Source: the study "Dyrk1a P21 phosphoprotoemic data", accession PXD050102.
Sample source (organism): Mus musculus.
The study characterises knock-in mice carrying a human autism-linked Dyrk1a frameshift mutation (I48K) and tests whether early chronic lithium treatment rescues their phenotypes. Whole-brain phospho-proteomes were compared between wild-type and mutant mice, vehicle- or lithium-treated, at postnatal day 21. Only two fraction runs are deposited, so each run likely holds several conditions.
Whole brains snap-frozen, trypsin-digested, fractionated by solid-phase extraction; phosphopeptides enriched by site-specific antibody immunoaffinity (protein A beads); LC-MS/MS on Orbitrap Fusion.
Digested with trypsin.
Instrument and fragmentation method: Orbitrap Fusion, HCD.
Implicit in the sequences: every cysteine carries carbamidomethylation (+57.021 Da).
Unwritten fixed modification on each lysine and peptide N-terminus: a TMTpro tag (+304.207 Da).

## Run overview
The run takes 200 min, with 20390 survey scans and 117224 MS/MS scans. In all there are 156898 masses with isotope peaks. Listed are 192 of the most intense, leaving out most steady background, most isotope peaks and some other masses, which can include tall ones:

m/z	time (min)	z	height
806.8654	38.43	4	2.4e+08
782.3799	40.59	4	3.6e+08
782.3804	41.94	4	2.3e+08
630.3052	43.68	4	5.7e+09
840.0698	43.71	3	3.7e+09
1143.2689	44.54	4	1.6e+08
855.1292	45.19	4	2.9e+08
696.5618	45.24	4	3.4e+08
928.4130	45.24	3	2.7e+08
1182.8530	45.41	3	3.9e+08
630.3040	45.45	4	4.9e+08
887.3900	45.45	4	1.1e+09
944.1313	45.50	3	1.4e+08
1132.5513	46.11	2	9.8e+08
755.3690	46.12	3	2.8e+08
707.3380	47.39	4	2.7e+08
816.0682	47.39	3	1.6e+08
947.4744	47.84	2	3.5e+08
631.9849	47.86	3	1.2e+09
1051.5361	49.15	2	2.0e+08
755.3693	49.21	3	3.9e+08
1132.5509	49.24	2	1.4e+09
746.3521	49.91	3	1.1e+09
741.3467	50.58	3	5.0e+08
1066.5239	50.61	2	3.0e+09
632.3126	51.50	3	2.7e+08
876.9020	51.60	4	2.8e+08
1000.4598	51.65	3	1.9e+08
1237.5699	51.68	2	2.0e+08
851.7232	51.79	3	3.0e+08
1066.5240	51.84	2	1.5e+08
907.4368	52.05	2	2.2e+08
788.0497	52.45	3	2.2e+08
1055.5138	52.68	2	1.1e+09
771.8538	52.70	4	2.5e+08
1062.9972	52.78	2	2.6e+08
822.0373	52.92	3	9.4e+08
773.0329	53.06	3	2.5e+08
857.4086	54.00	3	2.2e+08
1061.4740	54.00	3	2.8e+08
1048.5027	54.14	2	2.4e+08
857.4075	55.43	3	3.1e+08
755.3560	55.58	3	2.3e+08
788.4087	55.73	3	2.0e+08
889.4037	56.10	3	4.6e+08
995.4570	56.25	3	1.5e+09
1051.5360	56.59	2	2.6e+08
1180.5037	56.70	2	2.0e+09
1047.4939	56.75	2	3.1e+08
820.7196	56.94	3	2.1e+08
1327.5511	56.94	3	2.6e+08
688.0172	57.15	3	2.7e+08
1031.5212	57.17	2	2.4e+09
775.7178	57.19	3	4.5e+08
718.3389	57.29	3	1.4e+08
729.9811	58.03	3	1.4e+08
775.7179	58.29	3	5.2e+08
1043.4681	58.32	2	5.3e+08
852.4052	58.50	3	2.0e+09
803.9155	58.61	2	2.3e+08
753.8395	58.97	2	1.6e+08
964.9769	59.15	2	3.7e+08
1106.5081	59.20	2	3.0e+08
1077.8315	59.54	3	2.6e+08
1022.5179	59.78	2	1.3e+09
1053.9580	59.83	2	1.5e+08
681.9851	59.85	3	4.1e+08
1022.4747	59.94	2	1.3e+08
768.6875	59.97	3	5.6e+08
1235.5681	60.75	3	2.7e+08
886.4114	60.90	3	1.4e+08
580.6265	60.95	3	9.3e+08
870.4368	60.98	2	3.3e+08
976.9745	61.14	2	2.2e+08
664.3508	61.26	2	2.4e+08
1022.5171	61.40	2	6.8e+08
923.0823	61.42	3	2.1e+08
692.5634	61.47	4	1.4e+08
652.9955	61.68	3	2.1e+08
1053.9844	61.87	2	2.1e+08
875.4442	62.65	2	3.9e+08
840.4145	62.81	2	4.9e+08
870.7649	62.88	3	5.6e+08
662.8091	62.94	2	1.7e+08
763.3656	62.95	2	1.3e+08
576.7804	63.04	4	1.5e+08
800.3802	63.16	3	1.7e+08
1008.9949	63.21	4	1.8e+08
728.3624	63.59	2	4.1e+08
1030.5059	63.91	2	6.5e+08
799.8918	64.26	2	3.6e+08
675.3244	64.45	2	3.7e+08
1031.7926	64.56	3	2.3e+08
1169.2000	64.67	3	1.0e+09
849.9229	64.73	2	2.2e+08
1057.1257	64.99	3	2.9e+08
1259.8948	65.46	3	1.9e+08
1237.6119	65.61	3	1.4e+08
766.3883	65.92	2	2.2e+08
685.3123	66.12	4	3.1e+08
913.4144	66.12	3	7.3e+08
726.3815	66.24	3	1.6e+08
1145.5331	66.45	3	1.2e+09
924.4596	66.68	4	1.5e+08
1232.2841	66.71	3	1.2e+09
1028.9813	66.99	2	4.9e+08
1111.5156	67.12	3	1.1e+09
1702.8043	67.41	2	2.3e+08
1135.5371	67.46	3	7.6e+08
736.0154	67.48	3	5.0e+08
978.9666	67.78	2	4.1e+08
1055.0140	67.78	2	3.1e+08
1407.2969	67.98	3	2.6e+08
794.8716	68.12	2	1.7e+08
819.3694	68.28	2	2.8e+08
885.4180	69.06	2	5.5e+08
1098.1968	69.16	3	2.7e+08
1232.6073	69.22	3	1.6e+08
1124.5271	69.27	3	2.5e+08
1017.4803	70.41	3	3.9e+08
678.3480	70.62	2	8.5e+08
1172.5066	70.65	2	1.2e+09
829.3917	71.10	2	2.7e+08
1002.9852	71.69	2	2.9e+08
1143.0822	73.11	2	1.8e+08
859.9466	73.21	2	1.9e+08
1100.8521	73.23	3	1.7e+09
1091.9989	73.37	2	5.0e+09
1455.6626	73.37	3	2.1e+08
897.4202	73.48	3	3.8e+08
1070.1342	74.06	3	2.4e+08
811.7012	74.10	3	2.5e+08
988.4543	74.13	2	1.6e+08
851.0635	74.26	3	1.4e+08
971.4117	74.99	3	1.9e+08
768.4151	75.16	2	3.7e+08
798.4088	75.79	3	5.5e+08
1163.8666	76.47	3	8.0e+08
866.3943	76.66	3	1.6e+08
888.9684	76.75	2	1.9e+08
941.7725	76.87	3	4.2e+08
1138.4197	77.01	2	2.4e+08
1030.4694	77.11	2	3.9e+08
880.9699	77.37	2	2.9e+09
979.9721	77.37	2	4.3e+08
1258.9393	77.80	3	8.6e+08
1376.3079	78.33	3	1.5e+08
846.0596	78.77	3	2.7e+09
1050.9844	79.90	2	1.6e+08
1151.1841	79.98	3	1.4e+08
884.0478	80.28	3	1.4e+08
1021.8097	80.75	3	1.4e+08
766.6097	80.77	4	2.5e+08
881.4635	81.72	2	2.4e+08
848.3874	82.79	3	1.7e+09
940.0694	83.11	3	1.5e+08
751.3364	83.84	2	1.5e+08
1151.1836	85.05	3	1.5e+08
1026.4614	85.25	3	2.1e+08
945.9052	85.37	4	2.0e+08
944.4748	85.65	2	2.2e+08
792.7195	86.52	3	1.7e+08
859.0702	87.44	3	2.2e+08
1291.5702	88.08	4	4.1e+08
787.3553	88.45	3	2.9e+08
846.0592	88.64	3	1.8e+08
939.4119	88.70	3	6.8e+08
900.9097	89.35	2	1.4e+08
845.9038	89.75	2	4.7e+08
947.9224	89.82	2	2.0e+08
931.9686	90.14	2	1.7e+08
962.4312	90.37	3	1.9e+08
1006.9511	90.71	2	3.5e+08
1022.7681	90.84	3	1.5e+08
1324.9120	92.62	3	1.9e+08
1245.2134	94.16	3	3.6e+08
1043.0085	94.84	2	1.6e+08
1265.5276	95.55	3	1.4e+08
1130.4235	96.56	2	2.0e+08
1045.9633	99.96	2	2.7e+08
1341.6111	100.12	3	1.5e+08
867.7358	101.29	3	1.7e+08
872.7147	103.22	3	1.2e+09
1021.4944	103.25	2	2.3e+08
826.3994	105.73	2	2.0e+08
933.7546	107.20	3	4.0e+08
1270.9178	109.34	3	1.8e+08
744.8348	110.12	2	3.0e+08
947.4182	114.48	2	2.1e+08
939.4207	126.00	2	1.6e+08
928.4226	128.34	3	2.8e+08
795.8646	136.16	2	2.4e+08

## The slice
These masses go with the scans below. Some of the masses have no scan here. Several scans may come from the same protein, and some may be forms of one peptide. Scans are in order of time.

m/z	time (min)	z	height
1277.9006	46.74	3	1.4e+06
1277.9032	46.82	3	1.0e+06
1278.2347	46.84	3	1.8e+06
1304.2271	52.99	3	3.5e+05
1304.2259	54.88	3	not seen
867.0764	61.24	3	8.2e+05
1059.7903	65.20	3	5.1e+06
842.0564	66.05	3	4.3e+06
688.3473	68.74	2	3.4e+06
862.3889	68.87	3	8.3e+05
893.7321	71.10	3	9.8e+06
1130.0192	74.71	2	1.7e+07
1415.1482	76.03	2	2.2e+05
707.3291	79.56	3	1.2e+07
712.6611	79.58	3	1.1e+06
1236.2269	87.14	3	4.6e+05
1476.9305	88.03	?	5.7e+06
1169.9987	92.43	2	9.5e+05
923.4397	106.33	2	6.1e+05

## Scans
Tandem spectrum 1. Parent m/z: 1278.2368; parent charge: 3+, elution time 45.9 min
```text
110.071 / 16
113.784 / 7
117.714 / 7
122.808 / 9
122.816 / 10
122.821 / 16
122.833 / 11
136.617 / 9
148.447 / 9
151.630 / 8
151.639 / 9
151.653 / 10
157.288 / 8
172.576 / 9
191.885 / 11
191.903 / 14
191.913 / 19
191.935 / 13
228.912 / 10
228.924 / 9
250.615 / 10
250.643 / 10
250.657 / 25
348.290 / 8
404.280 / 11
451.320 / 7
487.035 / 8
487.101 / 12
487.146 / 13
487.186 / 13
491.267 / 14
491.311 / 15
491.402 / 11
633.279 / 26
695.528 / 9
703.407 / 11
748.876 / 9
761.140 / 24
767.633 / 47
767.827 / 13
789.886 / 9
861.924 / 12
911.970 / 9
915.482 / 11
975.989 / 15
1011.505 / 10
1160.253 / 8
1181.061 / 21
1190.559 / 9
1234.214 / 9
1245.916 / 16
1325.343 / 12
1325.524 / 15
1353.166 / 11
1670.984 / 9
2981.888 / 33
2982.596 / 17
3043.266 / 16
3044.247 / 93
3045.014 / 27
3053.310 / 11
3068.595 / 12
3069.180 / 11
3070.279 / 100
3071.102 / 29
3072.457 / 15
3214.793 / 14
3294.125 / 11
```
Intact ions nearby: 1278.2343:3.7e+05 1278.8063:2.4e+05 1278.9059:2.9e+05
Fragment assignments: 633.279 y6; 404.280 b1; 703.407 b4; 915.482 b6; 748.876 b12^2; 861.924 b14^2; 975.989 b16^2; 1011.505 b17^2; 110.071 imm. H
Top hit: VGQNPDTASQGHPEVQ(deam)APS(ph)QTGSPEAENGCGSPR isolated at M+1 - 0.20; alternatively VGQNPDTASQGHPEVQAPS(ph)QTGSPEAEN(deam)GCGSPR isolated at M+1 - 0.20; alternatively VGQNPDTASQGHPEVQAPSQTGS(ph)PEAENGCGSPR isolated at M+2 - 0.15; alternatively anything else - 0.45
From: CapZ-interacting protein (Rcsd1, Q3UZA1), if the peptide is right

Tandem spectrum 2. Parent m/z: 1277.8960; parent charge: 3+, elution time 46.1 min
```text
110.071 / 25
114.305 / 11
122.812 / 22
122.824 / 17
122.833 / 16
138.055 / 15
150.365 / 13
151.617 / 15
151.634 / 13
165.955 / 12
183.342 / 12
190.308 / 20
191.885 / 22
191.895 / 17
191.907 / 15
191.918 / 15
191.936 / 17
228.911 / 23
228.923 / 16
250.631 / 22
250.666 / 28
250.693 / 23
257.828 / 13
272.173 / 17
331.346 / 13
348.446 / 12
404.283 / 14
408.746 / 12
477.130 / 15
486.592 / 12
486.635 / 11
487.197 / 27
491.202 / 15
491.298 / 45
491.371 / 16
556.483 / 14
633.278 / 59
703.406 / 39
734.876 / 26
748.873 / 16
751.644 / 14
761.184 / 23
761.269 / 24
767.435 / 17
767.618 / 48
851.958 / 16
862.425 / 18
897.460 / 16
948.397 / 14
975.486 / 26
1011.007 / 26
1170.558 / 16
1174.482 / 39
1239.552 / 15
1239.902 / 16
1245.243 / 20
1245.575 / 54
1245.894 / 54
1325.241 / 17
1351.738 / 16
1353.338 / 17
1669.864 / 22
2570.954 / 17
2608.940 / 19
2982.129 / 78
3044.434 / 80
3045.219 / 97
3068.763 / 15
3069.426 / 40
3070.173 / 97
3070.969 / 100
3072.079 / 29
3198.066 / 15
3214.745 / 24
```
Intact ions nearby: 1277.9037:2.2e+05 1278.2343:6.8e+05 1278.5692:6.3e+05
Fragment assignments: 272.173 y2; 633.278 y6; 1174.482 y11; 404.283 b1; 703.406 b4; 748.873 b12^2; 975.486 b16^2; 1011.007 b17^2; 1245.243 parent-H3PO4^3; 110.071 imm. H; 1245.575 parent-H3PO4^3 iso1
Top hit: VGQNPDTASQGHPEVQAPS(ph)QTGSPEAEN(deam)GCGSPR - 0.70; alternatively anything else - 0.30
From: CapZ-interacting protein (Rcsd1, Q3UZA1), if the peptide is right

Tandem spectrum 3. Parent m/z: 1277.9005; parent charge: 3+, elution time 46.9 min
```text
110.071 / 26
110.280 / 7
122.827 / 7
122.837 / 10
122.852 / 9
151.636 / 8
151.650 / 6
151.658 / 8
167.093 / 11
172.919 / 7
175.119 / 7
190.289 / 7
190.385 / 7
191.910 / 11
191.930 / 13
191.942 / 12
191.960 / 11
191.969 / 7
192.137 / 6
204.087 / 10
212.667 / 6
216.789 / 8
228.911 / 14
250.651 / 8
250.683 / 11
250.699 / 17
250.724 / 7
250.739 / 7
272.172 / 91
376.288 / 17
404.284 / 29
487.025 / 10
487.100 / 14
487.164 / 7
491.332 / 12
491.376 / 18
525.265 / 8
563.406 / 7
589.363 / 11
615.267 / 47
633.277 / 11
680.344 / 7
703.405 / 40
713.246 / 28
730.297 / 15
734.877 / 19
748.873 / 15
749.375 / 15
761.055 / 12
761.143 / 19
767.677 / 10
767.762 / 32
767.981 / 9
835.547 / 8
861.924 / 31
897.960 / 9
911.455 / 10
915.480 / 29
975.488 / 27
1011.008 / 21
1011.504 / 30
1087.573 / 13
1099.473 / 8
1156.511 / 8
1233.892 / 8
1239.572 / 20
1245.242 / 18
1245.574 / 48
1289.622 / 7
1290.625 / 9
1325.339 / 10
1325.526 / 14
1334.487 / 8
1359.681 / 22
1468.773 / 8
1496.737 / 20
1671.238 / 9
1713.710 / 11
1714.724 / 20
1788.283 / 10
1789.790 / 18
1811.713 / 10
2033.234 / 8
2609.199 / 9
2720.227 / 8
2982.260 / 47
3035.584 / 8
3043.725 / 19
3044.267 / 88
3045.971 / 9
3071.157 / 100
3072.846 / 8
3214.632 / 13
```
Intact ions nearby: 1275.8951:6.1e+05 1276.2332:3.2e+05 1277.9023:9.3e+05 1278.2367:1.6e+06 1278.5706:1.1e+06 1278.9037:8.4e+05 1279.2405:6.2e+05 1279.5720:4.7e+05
Fragment assignments: 175.119 y1; 272.172 y2; 713.246 y6; 1811.713 y17; 1714.724 y33^2; 404.284 b1; 589.363 b3; 703.405 b4; 915.480 b6; 1087.573 b8; 1359.681 b11; 1496.737 b12; 748.873 b12^2; 861.924 b14^2; 911.455 b15^2; 975.488 b16^2; 1011.008 b17^2; 1289.622 b23^2; 615.267 y6-H3PO4; 730.297 y7-H3PO4; 1713.710 y17-H3PO4; 376.288 a1; 1245.242 parent-H3PO4^3; 525.265 int. PEVQA; 110.071 imm. H; 749.375 b12^2 iso1; 1011.504 b17^2 iso1; 1245.574 parent-H3PO4^3 iso1
Top hit: VGQNPDTASQGHPEVQAPSQTGSPEAEN(deam)GCGS(ph)PR - 0.90
From: CapZ-interacting protein (Rcsd1, Q3UZA1)

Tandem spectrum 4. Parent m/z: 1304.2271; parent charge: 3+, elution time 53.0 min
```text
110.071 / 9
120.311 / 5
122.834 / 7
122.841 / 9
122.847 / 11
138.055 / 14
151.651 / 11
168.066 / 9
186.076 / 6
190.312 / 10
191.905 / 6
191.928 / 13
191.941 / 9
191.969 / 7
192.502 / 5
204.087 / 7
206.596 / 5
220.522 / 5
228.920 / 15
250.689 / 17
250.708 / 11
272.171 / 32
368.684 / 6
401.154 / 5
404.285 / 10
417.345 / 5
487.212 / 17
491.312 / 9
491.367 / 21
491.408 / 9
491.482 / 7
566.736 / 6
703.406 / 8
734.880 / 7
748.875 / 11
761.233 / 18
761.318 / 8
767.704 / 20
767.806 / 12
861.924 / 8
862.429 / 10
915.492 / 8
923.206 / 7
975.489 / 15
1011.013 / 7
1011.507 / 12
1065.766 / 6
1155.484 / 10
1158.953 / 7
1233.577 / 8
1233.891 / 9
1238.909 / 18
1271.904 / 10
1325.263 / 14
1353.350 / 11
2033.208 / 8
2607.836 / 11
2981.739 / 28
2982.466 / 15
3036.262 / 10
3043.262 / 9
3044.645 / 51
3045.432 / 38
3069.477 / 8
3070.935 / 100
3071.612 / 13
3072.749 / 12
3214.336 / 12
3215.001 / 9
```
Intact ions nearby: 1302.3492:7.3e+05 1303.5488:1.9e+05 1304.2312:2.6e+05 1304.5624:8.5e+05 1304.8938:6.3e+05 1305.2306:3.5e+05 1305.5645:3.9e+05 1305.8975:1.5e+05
Against scan 3, this peptide measures about 78.98 Da heavier. Recurring here: that scan's b1, b4, b6, b12^2, b14^2, b16^2, b17^2 and y2.
Fragment assignments: 272.171 y2; 404.285 b1; 703.406 b4; 915.492 b6; 748.875 b12^2; 861.924 b14^2; 975.489 b16^2; 1011.013 b17^2; 1155.484 y11-H3PO4; 110.071 imm. H; 862.429 b14^2 iso1; 1011.507 b17^2 iso1
Top hit: VGQNPDTASQGHPEVQAPSQTGS(ph)PEAENGCGS(ph)PR - 0.65; alternatively VGQNPDTASQGHPEVQAPS(ph)QTGSPEAENGCGS(ph)PR - 0.10; alternatively VGQNPDTASQGHPEVQAPSQT(ph)GSPEAENGCGS(ph)PR - 0.05; alternatively anything else - 0.20
From: CapZ-interacting protein (Rcsd1, Q3UZA1)

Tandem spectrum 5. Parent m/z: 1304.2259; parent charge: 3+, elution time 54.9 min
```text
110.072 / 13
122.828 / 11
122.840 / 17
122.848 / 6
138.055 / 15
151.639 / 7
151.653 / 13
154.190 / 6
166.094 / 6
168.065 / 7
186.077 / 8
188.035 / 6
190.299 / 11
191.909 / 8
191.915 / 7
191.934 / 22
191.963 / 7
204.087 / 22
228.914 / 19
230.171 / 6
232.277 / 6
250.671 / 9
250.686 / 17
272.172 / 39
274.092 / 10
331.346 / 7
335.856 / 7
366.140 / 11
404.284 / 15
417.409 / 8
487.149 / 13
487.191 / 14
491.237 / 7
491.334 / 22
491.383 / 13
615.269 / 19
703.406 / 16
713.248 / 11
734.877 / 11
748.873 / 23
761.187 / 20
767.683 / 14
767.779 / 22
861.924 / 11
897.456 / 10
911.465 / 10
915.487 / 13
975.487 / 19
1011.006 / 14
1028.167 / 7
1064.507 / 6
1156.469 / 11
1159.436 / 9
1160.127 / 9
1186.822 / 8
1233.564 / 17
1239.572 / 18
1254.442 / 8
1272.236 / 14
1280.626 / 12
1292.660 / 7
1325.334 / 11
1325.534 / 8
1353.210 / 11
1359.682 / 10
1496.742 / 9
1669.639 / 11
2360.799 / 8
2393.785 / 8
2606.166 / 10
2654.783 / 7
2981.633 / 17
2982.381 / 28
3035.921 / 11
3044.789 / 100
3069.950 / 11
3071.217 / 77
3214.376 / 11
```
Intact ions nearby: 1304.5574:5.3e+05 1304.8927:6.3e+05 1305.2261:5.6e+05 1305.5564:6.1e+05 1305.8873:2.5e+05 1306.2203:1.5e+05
Against scan 3, this peptide measures about 78.98 Da heavier. The peaks in common include that scan's b12, b12^2, b14^2, b15^2, b16^2, b17^2, y2 and y6.
Fragment assignments: 272.172 y2; 713.248 y6; 1159.436 y21^2; 404.284 b1; 703.406 b4; 915.487 b6; 1359.682 b11; 1496.742 b12; 748.873 b12^2; 861.924 b14^2; 911.465 b15^2; 975.487 b16^2; 1011.006 b17^2; 615.269 y6-H3PO4; 1280.626 b23-H3PO4^2; 110.072 imm. H
Top hit: VGQNPDTASQGHPEVQAPSQTGS(ph)PEAENGCGS(ph)PR - 0.65; alternatively VGQNPDTASQGHPEVQAPS(ph)QTGSPEAENGCGS(ph)PR - 0.15; alternatively VGQNPDTASQGHPEVQAPSQT(ph)GSPEAENGCGS(ph)PR - 0.10
From: CapZ-interacting protein (Rcsd1, Q3UZA1)

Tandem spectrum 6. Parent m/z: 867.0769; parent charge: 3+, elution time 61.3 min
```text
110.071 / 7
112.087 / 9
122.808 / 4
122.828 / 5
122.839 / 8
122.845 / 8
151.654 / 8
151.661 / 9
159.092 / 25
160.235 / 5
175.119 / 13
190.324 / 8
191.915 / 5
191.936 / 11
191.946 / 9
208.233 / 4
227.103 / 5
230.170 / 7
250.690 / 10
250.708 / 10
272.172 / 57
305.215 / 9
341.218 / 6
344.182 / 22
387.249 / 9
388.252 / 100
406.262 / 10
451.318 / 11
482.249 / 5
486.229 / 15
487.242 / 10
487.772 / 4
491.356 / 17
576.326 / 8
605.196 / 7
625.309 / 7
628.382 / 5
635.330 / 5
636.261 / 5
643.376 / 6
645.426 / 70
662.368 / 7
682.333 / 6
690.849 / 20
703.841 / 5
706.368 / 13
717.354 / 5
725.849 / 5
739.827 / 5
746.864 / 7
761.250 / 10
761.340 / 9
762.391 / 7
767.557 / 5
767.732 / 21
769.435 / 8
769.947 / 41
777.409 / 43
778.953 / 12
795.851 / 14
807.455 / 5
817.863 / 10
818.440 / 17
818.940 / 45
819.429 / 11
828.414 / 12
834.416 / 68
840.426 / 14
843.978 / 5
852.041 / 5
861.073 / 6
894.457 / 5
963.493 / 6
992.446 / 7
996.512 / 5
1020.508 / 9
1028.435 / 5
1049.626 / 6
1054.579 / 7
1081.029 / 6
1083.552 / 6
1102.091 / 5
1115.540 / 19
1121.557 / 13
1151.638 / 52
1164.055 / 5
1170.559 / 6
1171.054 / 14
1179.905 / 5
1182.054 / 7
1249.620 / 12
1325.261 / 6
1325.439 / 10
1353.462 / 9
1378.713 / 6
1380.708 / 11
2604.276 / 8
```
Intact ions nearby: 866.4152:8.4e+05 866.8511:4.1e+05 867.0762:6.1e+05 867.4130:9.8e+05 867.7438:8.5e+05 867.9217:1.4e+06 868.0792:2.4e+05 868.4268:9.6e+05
Fragment assignments: 175.119 y1; 272.172 y2; 635.330 b4; 706.368 b5; 777.409 b6; 963.493 b7; 1020.508 b8; 1121.557 b9; 1081.029 b18^2; 996.512 y8-H3PO4; 1083.552 y9-H3PO4; 690.849 y12-H3PO4^2; 1115.540 b19-H3PO4^2; 1164.055 b20-H3PO4^2; 834.416 parent-H3PO4^3; 861.073 parent-H2O^3; 112.087 imm. R-NH3; 159.092 imm. W; 305.215 cleaved tag
Top hit: SEGGAAWGTPEASQEELRS(ph)PR - 0.98
From: Striated muscle-specific serine/threonine-protein kinase (Speg, Q62407)

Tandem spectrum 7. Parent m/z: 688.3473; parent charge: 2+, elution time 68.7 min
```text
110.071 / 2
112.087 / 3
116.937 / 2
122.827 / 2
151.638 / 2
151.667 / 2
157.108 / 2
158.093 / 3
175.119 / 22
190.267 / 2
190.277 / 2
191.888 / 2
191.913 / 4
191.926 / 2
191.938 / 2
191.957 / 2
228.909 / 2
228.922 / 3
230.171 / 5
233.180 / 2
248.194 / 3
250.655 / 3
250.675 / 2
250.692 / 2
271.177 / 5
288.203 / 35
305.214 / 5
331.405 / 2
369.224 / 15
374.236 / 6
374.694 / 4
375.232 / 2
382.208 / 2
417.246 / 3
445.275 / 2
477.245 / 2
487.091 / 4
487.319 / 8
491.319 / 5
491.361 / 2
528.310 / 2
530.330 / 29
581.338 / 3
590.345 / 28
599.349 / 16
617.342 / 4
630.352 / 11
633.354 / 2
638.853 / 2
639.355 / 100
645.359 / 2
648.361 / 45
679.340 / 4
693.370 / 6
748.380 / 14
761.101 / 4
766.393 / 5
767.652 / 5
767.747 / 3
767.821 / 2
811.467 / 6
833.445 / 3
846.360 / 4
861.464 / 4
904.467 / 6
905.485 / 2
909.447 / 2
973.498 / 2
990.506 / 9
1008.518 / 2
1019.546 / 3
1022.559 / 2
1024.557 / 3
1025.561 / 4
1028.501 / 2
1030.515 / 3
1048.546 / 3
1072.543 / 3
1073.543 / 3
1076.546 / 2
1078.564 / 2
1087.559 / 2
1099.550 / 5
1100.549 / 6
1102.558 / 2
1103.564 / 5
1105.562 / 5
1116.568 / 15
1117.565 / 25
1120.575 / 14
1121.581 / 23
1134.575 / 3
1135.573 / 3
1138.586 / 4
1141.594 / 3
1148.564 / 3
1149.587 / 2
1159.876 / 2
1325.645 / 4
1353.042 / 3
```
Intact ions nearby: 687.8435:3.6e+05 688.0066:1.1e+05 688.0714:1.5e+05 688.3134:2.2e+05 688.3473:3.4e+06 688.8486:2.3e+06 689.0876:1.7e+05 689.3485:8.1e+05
Fragment assignments: 175.119 y1; 288.203 y2; 417.246 y3; 530.330 y4; 645.359 y5; 833.445 y7; 904.467 y8; 846.360 b5; 157.108 y1-H2O; 158.093 y1-NH3; 271.177 y2-NH3; 445.275 b2-H3PO4; 633.354 b4-H3PO4; 748.380 b5-H3PO4; 861.464 b6-H3PO4; 990.506 b7-H3PO4; 639.355 parent-H3PO4^2; 679.340 parent-H2O^2; 112.087 imm. R-NH3; 305.214 cleaved tag
Top hit: S(ph)ATSDLELR - 0.99
From: Striated muscle-specific serine/threonine-protein kinase (Speg, Q62407)

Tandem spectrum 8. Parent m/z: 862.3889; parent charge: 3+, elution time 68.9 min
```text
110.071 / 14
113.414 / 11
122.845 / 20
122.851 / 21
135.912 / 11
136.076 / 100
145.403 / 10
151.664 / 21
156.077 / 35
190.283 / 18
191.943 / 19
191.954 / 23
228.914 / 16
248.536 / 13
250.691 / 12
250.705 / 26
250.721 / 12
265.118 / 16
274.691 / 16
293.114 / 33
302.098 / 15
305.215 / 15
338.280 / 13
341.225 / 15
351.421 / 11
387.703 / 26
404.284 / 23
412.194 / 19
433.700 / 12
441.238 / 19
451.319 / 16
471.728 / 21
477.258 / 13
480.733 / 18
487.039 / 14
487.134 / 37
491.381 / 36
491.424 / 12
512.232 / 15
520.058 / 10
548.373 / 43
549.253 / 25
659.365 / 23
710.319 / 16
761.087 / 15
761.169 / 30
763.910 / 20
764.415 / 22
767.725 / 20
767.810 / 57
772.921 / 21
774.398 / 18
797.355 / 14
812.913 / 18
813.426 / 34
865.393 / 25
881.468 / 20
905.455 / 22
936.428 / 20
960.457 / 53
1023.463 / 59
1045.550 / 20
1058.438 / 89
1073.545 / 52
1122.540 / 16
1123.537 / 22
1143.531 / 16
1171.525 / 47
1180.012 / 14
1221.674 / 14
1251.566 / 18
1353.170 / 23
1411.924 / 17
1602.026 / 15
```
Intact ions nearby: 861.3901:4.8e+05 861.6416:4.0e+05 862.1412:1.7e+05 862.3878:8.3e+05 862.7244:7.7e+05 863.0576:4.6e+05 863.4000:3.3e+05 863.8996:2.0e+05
Fragment assignments: 156.077 y1; 412.194 y4; 549.253 y5; 865.393 y8; 936.428 y9; 1023.463 y10; 512.232 y10^2; 1122.540 y11; 1251.566 y12; 404.284 b1; 1058.438 b7; 1171.525 b8; 1180.012 b19^2; 659.365 b4-H3PO4; 774.398 b5-H3PO4; 960.457 b7-H3PO4; 1073.545 b8-H3PO4; 1143.531 a8; 302.098 int. DEG; 110.071 imm. H; 136.076 imm. Y; 305.215 cleaved tag; 1123.537 y11 iso1
Top hit: VGS(ph)EDEGLYEVSATNTHGQAH - 0.99
From: Striated muscle-specific serine/threonine-protein kinase (Speg, Q62407)

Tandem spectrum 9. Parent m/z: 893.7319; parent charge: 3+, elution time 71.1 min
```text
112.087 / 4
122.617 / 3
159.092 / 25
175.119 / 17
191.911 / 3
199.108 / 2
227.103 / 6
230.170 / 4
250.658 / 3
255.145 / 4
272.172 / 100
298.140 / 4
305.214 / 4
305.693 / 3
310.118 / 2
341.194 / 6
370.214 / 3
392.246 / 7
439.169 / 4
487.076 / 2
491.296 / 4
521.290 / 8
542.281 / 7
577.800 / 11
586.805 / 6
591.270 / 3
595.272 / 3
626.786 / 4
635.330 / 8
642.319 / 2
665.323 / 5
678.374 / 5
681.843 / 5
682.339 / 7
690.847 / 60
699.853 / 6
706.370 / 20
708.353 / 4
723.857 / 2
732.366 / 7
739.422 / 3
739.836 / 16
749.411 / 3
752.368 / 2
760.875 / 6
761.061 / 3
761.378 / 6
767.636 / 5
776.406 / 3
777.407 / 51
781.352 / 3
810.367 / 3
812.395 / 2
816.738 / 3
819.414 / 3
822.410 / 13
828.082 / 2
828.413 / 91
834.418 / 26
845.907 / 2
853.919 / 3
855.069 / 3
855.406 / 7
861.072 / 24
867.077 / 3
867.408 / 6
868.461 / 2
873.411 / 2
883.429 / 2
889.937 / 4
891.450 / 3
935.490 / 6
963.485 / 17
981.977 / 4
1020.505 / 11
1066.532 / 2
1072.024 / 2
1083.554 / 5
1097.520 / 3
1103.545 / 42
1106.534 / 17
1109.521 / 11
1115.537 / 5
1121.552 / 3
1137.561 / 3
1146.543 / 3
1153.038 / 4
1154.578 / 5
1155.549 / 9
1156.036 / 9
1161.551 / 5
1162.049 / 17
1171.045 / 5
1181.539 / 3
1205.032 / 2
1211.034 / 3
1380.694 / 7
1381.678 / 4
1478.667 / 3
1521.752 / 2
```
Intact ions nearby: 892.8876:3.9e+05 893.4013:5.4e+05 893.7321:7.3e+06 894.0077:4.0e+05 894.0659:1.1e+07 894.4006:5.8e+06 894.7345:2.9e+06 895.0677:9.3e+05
Compared with scan 6, the neutral mass is about 79.97 Da heavier. The peaks in common include that scan's b4, b5, b6, b7, b8, y1 and y2.
Fragment assignments: 175.119 y1; 272.172 y2; 439.169 y3; 595.272 y4; 298.140 y4^2; 708.353 y5; 1181.539 y9; 591.270 y9^2; 626.786 y10^2; 1478.667 y12; 739.836 y12^2; 392.246 b1; 521.290 b2; 635.330 b4; 706.370 b5; 777.407 b6; 963.485 b7; 1020.505 b8; 255.145 y2-NH3; 341.194 y3-H3PO4; 305.693 y5-H3PO4^2; 739.422 y6-H3PO4; 370.214 y6-H3PO4^2; 868.461 y7-H3PO4; 1083.554 y9-H3PO4; 542.281 y9-H3PO4^2; 577.800 y10-H3PO4^2; 642.319 y11-H3PO4^2; 1380.694 y12-H3PO4; 690.847 y12-H3PO4^2; 781.352 y13-H3PO4^2; 1103.545 b9-H3PO4; 1072.024 b18-H3PO4^2; 678.374 a5; 749.411 a6; 935.490 a7; 861.072 parent-H3PO4^3; 199.108 int. PE-CO; 227.103 int. PE; 112.087 imm. R-NH3; 159.092 imm. W; 305.214 cleaved tag
Top hit: SEGGAAWGT(ph)PEASQEELRS(ph)PR - 0.99
From: Striated muscle-specific serine/threonine-protein kinase (Speg, Q62407)

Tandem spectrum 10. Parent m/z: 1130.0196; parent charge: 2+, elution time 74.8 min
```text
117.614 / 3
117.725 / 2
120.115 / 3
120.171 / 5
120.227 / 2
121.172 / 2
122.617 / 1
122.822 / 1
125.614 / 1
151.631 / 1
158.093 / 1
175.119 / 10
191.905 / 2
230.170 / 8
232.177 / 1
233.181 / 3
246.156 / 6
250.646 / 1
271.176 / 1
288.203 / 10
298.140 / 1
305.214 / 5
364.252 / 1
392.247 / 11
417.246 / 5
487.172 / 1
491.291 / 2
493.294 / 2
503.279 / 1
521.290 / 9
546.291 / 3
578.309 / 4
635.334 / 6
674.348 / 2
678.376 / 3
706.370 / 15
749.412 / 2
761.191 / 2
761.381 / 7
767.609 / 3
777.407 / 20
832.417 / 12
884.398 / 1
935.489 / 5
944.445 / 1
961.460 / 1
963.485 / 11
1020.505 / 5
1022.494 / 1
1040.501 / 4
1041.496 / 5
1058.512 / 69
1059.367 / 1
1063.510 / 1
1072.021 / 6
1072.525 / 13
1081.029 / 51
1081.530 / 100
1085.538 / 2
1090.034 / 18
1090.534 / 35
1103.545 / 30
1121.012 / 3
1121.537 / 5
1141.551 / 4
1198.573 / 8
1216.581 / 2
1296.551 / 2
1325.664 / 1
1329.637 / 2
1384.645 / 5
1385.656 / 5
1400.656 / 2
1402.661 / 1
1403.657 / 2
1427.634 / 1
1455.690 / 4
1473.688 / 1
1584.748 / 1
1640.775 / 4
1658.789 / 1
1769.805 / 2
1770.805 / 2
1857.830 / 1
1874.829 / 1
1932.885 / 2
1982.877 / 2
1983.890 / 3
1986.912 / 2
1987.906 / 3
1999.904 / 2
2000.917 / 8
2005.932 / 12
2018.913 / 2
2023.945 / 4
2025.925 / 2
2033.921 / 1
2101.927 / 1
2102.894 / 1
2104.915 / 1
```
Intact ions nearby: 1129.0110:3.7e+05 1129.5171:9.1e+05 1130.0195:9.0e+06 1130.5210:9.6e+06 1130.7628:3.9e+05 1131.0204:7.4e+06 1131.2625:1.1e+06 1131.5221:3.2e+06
Relative to scan 6, this peptide measures about 340.18 Da lighter. Recurring here: scan 6's b4, b5, b6, b7, b8 and y1.
Fragment assignments: 175.119 y1; 288.203 y2; 417.246 y3; 546.291 y4; 674.348 y5; 761.381 y6; 832.417 y7; 961.460 y8; 1058.512 y9; 1296.551 y11; 392.247 b1; 521.290 b2; 578.309 b3; 635.334 b4; 706.370 b5; 777.407 b6; 963.485 b7; 1020.505 b8; 158.093 y1-NH3; 271.176 y2-NH3; 1040.501 y9-H2O; 1141.551 y10-H3PO4; 1198.573 y11-H3PO4; 1384.645 y12-H3PO4; 1455.690 y13-H3PO4; 1640.775 y16-H3PO4; 1769.805 y17-H3PO4; 503.279 b2-H2O; 1103.545 b9-H3PO4; 1329.637 b11-H3PO4; 364.252 a1; 493.294 a2; 678.376 a5; 749.412 a6; 935.489 a7; 1081.029 parent-H3PO4^2; 1121.012 parent-H2O^2; 298.140 int. PEA; 305.214 cleaved tag; 1041.496 y9-H2O iso1; 1081.530 parent-H3PO4^2 iso1; 1385.656 y12-H3PO4 iso1; 1770.805 y17-H3PO4 iso1
Top hit: SEGGAAWGT(ph)PEASQEELR - 0.99
From: Striated muscle-specific serine/threonine-protein kinase (Speg, Q62407)

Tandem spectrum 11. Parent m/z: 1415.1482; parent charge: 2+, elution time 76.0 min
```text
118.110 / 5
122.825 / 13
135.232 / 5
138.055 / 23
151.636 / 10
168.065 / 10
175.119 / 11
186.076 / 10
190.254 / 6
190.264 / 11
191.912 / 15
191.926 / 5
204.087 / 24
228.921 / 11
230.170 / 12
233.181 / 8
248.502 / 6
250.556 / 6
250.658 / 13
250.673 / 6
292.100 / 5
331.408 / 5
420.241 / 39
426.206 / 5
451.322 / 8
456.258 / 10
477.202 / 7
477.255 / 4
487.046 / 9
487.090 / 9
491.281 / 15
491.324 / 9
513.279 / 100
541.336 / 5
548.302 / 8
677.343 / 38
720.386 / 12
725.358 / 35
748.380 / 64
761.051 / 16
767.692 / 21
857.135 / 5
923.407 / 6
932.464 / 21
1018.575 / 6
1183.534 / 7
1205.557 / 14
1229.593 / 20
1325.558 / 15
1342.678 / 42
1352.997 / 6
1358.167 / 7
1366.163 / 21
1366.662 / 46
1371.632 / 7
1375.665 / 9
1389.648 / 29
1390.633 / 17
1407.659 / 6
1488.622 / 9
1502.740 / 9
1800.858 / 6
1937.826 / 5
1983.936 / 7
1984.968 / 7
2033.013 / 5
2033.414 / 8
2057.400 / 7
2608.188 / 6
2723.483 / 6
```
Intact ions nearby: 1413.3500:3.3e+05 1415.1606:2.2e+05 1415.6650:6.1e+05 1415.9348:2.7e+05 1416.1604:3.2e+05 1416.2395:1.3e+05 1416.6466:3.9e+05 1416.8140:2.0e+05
Fragment assignments: 175.119 y1; 456.258 y4; 513.279 y5; 725.358 y7; 420.241 b1; 548.302 b2; 677.343 b3; 748.380 b4; 932.464 b6; 1229.593 b9; 1342.678 b10; 1205.557 y12-H3PO4; 1389.648 y14-H3PO4; 1502.740 y15-H3PO4; 1983.936 y20-H3PO4; 720.386 a4; 1366.163 parent-H3PO4^2; 1366.662 parent-H3PO4^2 iso1
Top hit: DQEAPSPEALPSPGQES(ph)PDGPSPR - 0.95
From: Striated muscle-specific serine/threonine-protein kinase (Speg, Q62407)

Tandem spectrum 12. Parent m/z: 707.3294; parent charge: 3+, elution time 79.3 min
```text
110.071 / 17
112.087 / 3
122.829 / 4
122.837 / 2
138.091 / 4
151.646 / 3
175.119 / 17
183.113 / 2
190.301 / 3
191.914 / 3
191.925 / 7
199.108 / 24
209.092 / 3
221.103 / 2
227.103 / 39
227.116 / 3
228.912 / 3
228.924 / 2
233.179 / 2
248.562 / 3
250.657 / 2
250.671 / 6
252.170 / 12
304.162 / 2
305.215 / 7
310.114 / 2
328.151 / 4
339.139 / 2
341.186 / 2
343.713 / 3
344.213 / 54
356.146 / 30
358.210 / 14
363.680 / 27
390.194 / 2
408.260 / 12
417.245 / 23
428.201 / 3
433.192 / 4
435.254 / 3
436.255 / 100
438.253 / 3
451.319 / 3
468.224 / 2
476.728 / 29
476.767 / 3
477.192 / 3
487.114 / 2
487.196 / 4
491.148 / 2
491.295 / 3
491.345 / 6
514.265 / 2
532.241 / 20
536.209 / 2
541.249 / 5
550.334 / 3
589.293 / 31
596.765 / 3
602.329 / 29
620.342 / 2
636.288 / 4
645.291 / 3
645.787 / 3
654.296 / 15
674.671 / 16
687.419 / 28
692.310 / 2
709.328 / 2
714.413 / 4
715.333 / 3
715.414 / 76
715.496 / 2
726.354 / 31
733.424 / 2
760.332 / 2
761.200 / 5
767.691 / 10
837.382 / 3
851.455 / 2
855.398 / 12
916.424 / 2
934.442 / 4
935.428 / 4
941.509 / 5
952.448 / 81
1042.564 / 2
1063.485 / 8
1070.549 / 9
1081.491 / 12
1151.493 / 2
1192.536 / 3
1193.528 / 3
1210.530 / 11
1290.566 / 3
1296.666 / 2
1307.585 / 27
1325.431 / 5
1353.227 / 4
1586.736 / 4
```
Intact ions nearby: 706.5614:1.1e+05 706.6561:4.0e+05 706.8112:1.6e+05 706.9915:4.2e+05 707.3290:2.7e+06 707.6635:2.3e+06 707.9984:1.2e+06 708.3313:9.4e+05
Fragment assignments: 175.119 y1; 304.162 y2; 417.245 y3; 589.293 y5; 726.354 y6; 363.680 y6^2; 855.398 y7; 428.201 y7^2; 952.448 y8; 476.728 y8^2; 1081.491 y9; 541.249 y9^2; 1210.530 y10; 1307.585 y11; 654.296 y11^2; 436.255 b1; 514.265 y4-H2O; 709.328 y6-NH3; 837.382 y7-H2O; 934.442 y8-H2O; 935.428 y8-NH3; 1063.485 y9-H2O; 532.241 y9-H2O^2; 596.765 y10-H2O^2; 1290.566 y11-NH3; 645.291 y11-H2O^2; 645.787 y11-NH3^2; 1586.736 y14-H3PO4; 602.329 b3-H3PO4; 715.414 b4-H3PO4; 941.509 b6-H3PO4; 1070.549 b7-H3PO4; 408.260 a1; 674.671 parent-H3PO4^3; 199.108 int. PE-CO; 209.092 int. PE-H2O; 227.103 int. PE; 310.114 int. HGD; 356.146 int. PEE; 536.209 int. PEHGD; 110.071 imm. H; 112.087 imm. R-NH3; 305.215 cleaved tag
Top hit: MPS(ph)IPEEPEHGDLER - 0.99
From: Striated muscle-specific serine/threonine-protein kinase (Speg, Q62407)

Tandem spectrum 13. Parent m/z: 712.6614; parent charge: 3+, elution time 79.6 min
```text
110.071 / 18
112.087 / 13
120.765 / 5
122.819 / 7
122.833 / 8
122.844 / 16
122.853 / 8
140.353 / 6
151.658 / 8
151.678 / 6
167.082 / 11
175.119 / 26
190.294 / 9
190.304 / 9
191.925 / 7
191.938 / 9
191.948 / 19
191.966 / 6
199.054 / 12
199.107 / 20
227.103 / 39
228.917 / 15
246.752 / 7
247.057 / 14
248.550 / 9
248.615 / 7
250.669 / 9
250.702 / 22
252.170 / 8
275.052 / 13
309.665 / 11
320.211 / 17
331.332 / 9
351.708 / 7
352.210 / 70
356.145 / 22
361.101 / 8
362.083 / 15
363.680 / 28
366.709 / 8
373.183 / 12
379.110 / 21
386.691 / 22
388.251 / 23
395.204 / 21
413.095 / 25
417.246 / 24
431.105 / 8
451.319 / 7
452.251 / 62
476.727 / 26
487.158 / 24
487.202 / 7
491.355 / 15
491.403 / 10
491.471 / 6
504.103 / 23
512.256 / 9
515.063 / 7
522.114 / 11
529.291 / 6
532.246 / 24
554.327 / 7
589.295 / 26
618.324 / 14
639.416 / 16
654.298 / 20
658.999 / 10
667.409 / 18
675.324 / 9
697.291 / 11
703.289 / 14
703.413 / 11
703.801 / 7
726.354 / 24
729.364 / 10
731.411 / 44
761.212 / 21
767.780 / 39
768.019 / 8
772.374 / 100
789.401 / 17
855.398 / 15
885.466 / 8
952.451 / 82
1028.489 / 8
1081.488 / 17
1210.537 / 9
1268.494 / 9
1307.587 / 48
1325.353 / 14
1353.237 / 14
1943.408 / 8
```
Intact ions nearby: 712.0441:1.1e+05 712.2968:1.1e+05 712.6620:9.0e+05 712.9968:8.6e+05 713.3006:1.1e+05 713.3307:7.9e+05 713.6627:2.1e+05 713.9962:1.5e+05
Compared with scan 12, this peptide measures about 16.00 Da heavier. Recurring here: that scan's y6^2, y7, y8, y8^2, y9, y10, y11 and y11^2. Shifted by that mass: that scan's b1 to 452.251.
Fragment assignments: 175.119 y1; 417.246 y3; 589.295 y5; 726.354 y6; 363.680 y6^2; 855.398 y7; 952.451 y8; 476.727 y8^2; 1081.488 y9; 1210.537 y10; 1307.587 y11; 654.298 y11^2; 452.251 b1; 532.246 y9-H2O^2; 618.324 b3-H3PO4; 731.411 b4-H3PO4; 356.145 int. PEE; 110.071 imm. H; 112.087 imm. R-NH3
Top hit: M(ox)PS(ph)IPEEPEHGDLER - 0.99
From: Striated muscle-specific serine/threonine-protein kinase (Speg, Q62407)

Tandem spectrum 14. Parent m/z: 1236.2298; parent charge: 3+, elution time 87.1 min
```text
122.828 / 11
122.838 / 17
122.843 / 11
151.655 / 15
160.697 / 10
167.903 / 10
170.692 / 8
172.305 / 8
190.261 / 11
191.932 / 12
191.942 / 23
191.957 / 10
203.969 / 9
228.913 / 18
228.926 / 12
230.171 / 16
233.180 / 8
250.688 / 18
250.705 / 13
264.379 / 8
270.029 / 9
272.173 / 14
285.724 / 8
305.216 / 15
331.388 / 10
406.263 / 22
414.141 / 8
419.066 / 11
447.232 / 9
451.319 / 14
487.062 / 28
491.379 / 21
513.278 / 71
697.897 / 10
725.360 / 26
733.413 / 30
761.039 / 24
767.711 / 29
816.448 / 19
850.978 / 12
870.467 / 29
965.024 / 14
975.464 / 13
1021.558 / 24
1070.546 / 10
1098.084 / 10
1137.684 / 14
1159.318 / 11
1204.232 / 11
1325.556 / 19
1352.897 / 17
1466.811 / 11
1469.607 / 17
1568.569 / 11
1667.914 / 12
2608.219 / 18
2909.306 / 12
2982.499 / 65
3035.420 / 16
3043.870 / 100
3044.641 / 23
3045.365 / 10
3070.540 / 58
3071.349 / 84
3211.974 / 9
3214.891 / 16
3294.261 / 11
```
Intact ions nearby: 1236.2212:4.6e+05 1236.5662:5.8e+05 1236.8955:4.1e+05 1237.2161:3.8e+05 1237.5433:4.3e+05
Fragment assignments: 272.173 y2; 513.278 y5; 725.360 y7; 406.263 b1; 1137.684 b5; 697.897 b7^2; 733.413 b8^2; 1070.546 b14^2; 1469.607 y14-H3PO4; 816.448 b10-H3PO4^2; 965.024 b13-H3PO4^2; 1021.558 b14-H3PO4^2; 305.216 cleaved tag
Top hit: TPSKDQEAPS(ph)PEALPS(ph)PGQES(ph)PDGPSPR - 0.85; alternatively anything else - 0.15
From: Striated muscle-specific serine/threonine-protein kinase (Speg, Q62407)

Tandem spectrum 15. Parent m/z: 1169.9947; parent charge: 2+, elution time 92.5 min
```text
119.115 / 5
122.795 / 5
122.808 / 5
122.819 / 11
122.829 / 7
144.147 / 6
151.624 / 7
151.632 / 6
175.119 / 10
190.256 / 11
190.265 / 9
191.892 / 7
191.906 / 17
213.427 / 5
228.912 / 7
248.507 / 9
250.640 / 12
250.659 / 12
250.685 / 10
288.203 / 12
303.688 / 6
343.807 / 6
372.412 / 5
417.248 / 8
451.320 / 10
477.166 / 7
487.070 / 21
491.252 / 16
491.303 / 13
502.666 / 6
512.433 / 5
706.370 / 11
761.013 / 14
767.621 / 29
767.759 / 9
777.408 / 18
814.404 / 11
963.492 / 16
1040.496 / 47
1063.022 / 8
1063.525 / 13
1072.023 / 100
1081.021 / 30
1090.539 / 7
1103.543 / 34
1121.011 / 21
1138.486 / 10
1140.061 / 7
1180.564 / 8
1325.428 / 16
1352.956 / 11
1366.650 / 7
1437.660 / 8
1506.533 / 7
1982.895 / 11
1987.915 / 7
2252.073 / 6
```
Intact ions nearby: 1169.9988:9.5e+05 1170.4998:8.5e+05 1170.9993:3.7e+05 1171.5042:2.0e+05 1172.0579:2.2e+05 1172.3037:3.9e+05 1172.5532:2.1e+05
Against scan 10, the neutral mass is about 79.95 Da heavier. Recurring here: scan 10's b5, b6, b7, y1, y2 and y3. Moved by the same mass: scan 10's y9 to 1138.486.
Fragment assignments: 175.119 y1; 288.203 y2; 417.248 y3; 1138.486 y9; 706.370 b5; 777.408 b6; 963.492 b7; 814.404 y7-H3PO4; 1040.496 y9-H3PO4; 1103.543 b9-H3PO4; 1121.011 parent-H3PO4^2
Top hit: SEGGAAWGT(ph)PEAS(ph)QEELR - 0.90
From: Striated muscle-specific serine/threonine-protein kinase (Speg, Q62407)

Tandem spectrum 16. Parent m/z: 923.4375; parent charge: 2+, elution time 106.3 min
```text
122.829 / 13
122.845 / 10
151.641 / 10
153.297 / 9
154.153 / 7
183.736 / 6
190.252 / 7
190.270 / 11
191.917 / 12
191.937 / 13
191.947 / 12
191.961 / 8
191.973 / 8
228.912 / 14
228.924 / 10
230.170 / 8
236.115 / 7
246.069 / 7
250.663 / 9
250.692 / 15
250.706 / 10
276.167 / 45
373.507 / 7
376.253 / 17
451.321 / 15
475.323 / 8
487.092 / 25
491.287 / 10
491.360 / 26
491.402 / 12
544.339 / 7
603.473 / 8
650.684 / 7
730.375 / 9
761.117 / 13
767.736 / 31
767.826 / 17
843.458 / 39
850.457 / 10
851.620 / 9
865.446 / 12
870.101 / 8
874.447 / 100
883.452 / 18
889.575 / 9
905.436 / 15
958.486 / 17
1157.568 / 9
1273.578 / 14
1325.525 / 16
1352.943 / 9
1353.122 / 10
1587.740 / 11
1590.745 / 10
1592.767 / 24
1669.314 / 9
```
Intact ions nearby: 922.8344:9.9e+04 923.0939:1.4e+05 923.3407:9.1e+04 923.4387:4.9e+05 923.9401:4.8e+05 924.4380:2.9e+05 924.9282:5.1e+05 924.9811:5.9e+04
Fragment assignments: 276.167 y2; 730.375 y6; 843.458 y7; 958.486 y8; 376.253 b1; 475.323 b2; 1273.578 y11-H3PO4; 544.339 b3-H3PO4; 905.436 b6-H3PO4; 874.447 parent-H3PO4^2
Top hit: AVS(ph)MDDIPIEDTR - 0.99
From: CapZ-interacting protein (Rcsd1, Q3UZA1)

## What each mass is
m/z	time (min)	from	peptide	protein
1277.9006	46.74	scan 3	VGQNPDTASQGHPEVQAPSQTGSPEAEN(deam)GCGS(ph)PR	Rcsd1
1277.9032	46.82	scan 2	VGQNPDTASQGHPEVQAPS(ph)QTGSPEAEN(deam)GCGSPR (uncertain)	Rcsd1, if the peptide is right
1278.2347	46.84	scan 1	VGQNPDTASQGHPEVQ(deam)APS(ph)QTGSPEAENGCGSPR isolated at M+1 (only a guess)	Rcsd1, if the peptide is right
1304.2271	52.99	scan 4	VGQNPDTASQGHPEVQAPSQTGS(ph)PEAENGCGS(ph)PR (site uncertain)	Rcsd1
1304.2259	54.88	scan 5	VGQNPDTASQGHPEVQAPSQTGS(ph)PEAENGCGS(ph)PR (site uncertain)	Rcsd1
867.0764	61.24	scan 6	SEGGAAWGTPEASQEELRS(ph)PR	Speg
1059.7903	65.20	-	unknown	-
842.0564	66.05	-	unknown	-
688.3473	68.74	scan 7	S(ph)ATSDLELR	Speg
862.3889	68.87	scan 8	VGS(ph)EDEGLYEVSATNTHGQAH	Speg
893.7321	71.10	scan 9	SEGGAAWGT(ph)PEASQEELRS(ph)PR	Speg
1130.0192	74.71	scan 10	SEGGAAWGT(ph)PEASQEELR	Speg
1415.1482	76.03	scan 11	DQEAPSPEALPSPGQES(ph)PDGPSPR	Speg
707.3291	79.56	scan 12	MPS(ph)IPEEPEHGDLER	Speg
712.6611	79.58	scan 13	M(ox)PS(ph)IPEEPEHGDLER	Speg
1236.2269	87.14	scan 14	TPSKDQEAPS(ph)PEALPS(ph)PGQES(ph)PDGPSPR	Speg
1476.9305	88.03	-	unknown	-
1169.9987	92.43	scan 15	SEGGAAWGT(ph)PEAS(ph)QEELR	Speg
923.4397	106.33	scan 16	AVS(ph)MDDIPIEDTR	Rcsd1

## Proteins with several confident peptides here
- Scans 3, 4, 5 and 16: 2 peptides of CapZ-interacting protein (Rcsd1, Q3UZA1). These scans cover residues 266-299 and 399-411 of its 412 residues. Scans 1 and 2 may belong here too.
- Scans 6, 7, 8, 9, 10, 11, 12, 13, 14 and 15: 7 peptides of Striated muscle-specific serine/threonine-protein kinase (Speg, Q62407). These scans cover residues 445-465, 490-498, 1131-1151, 1175-1189 and 1984-2011 of its 3262 residues.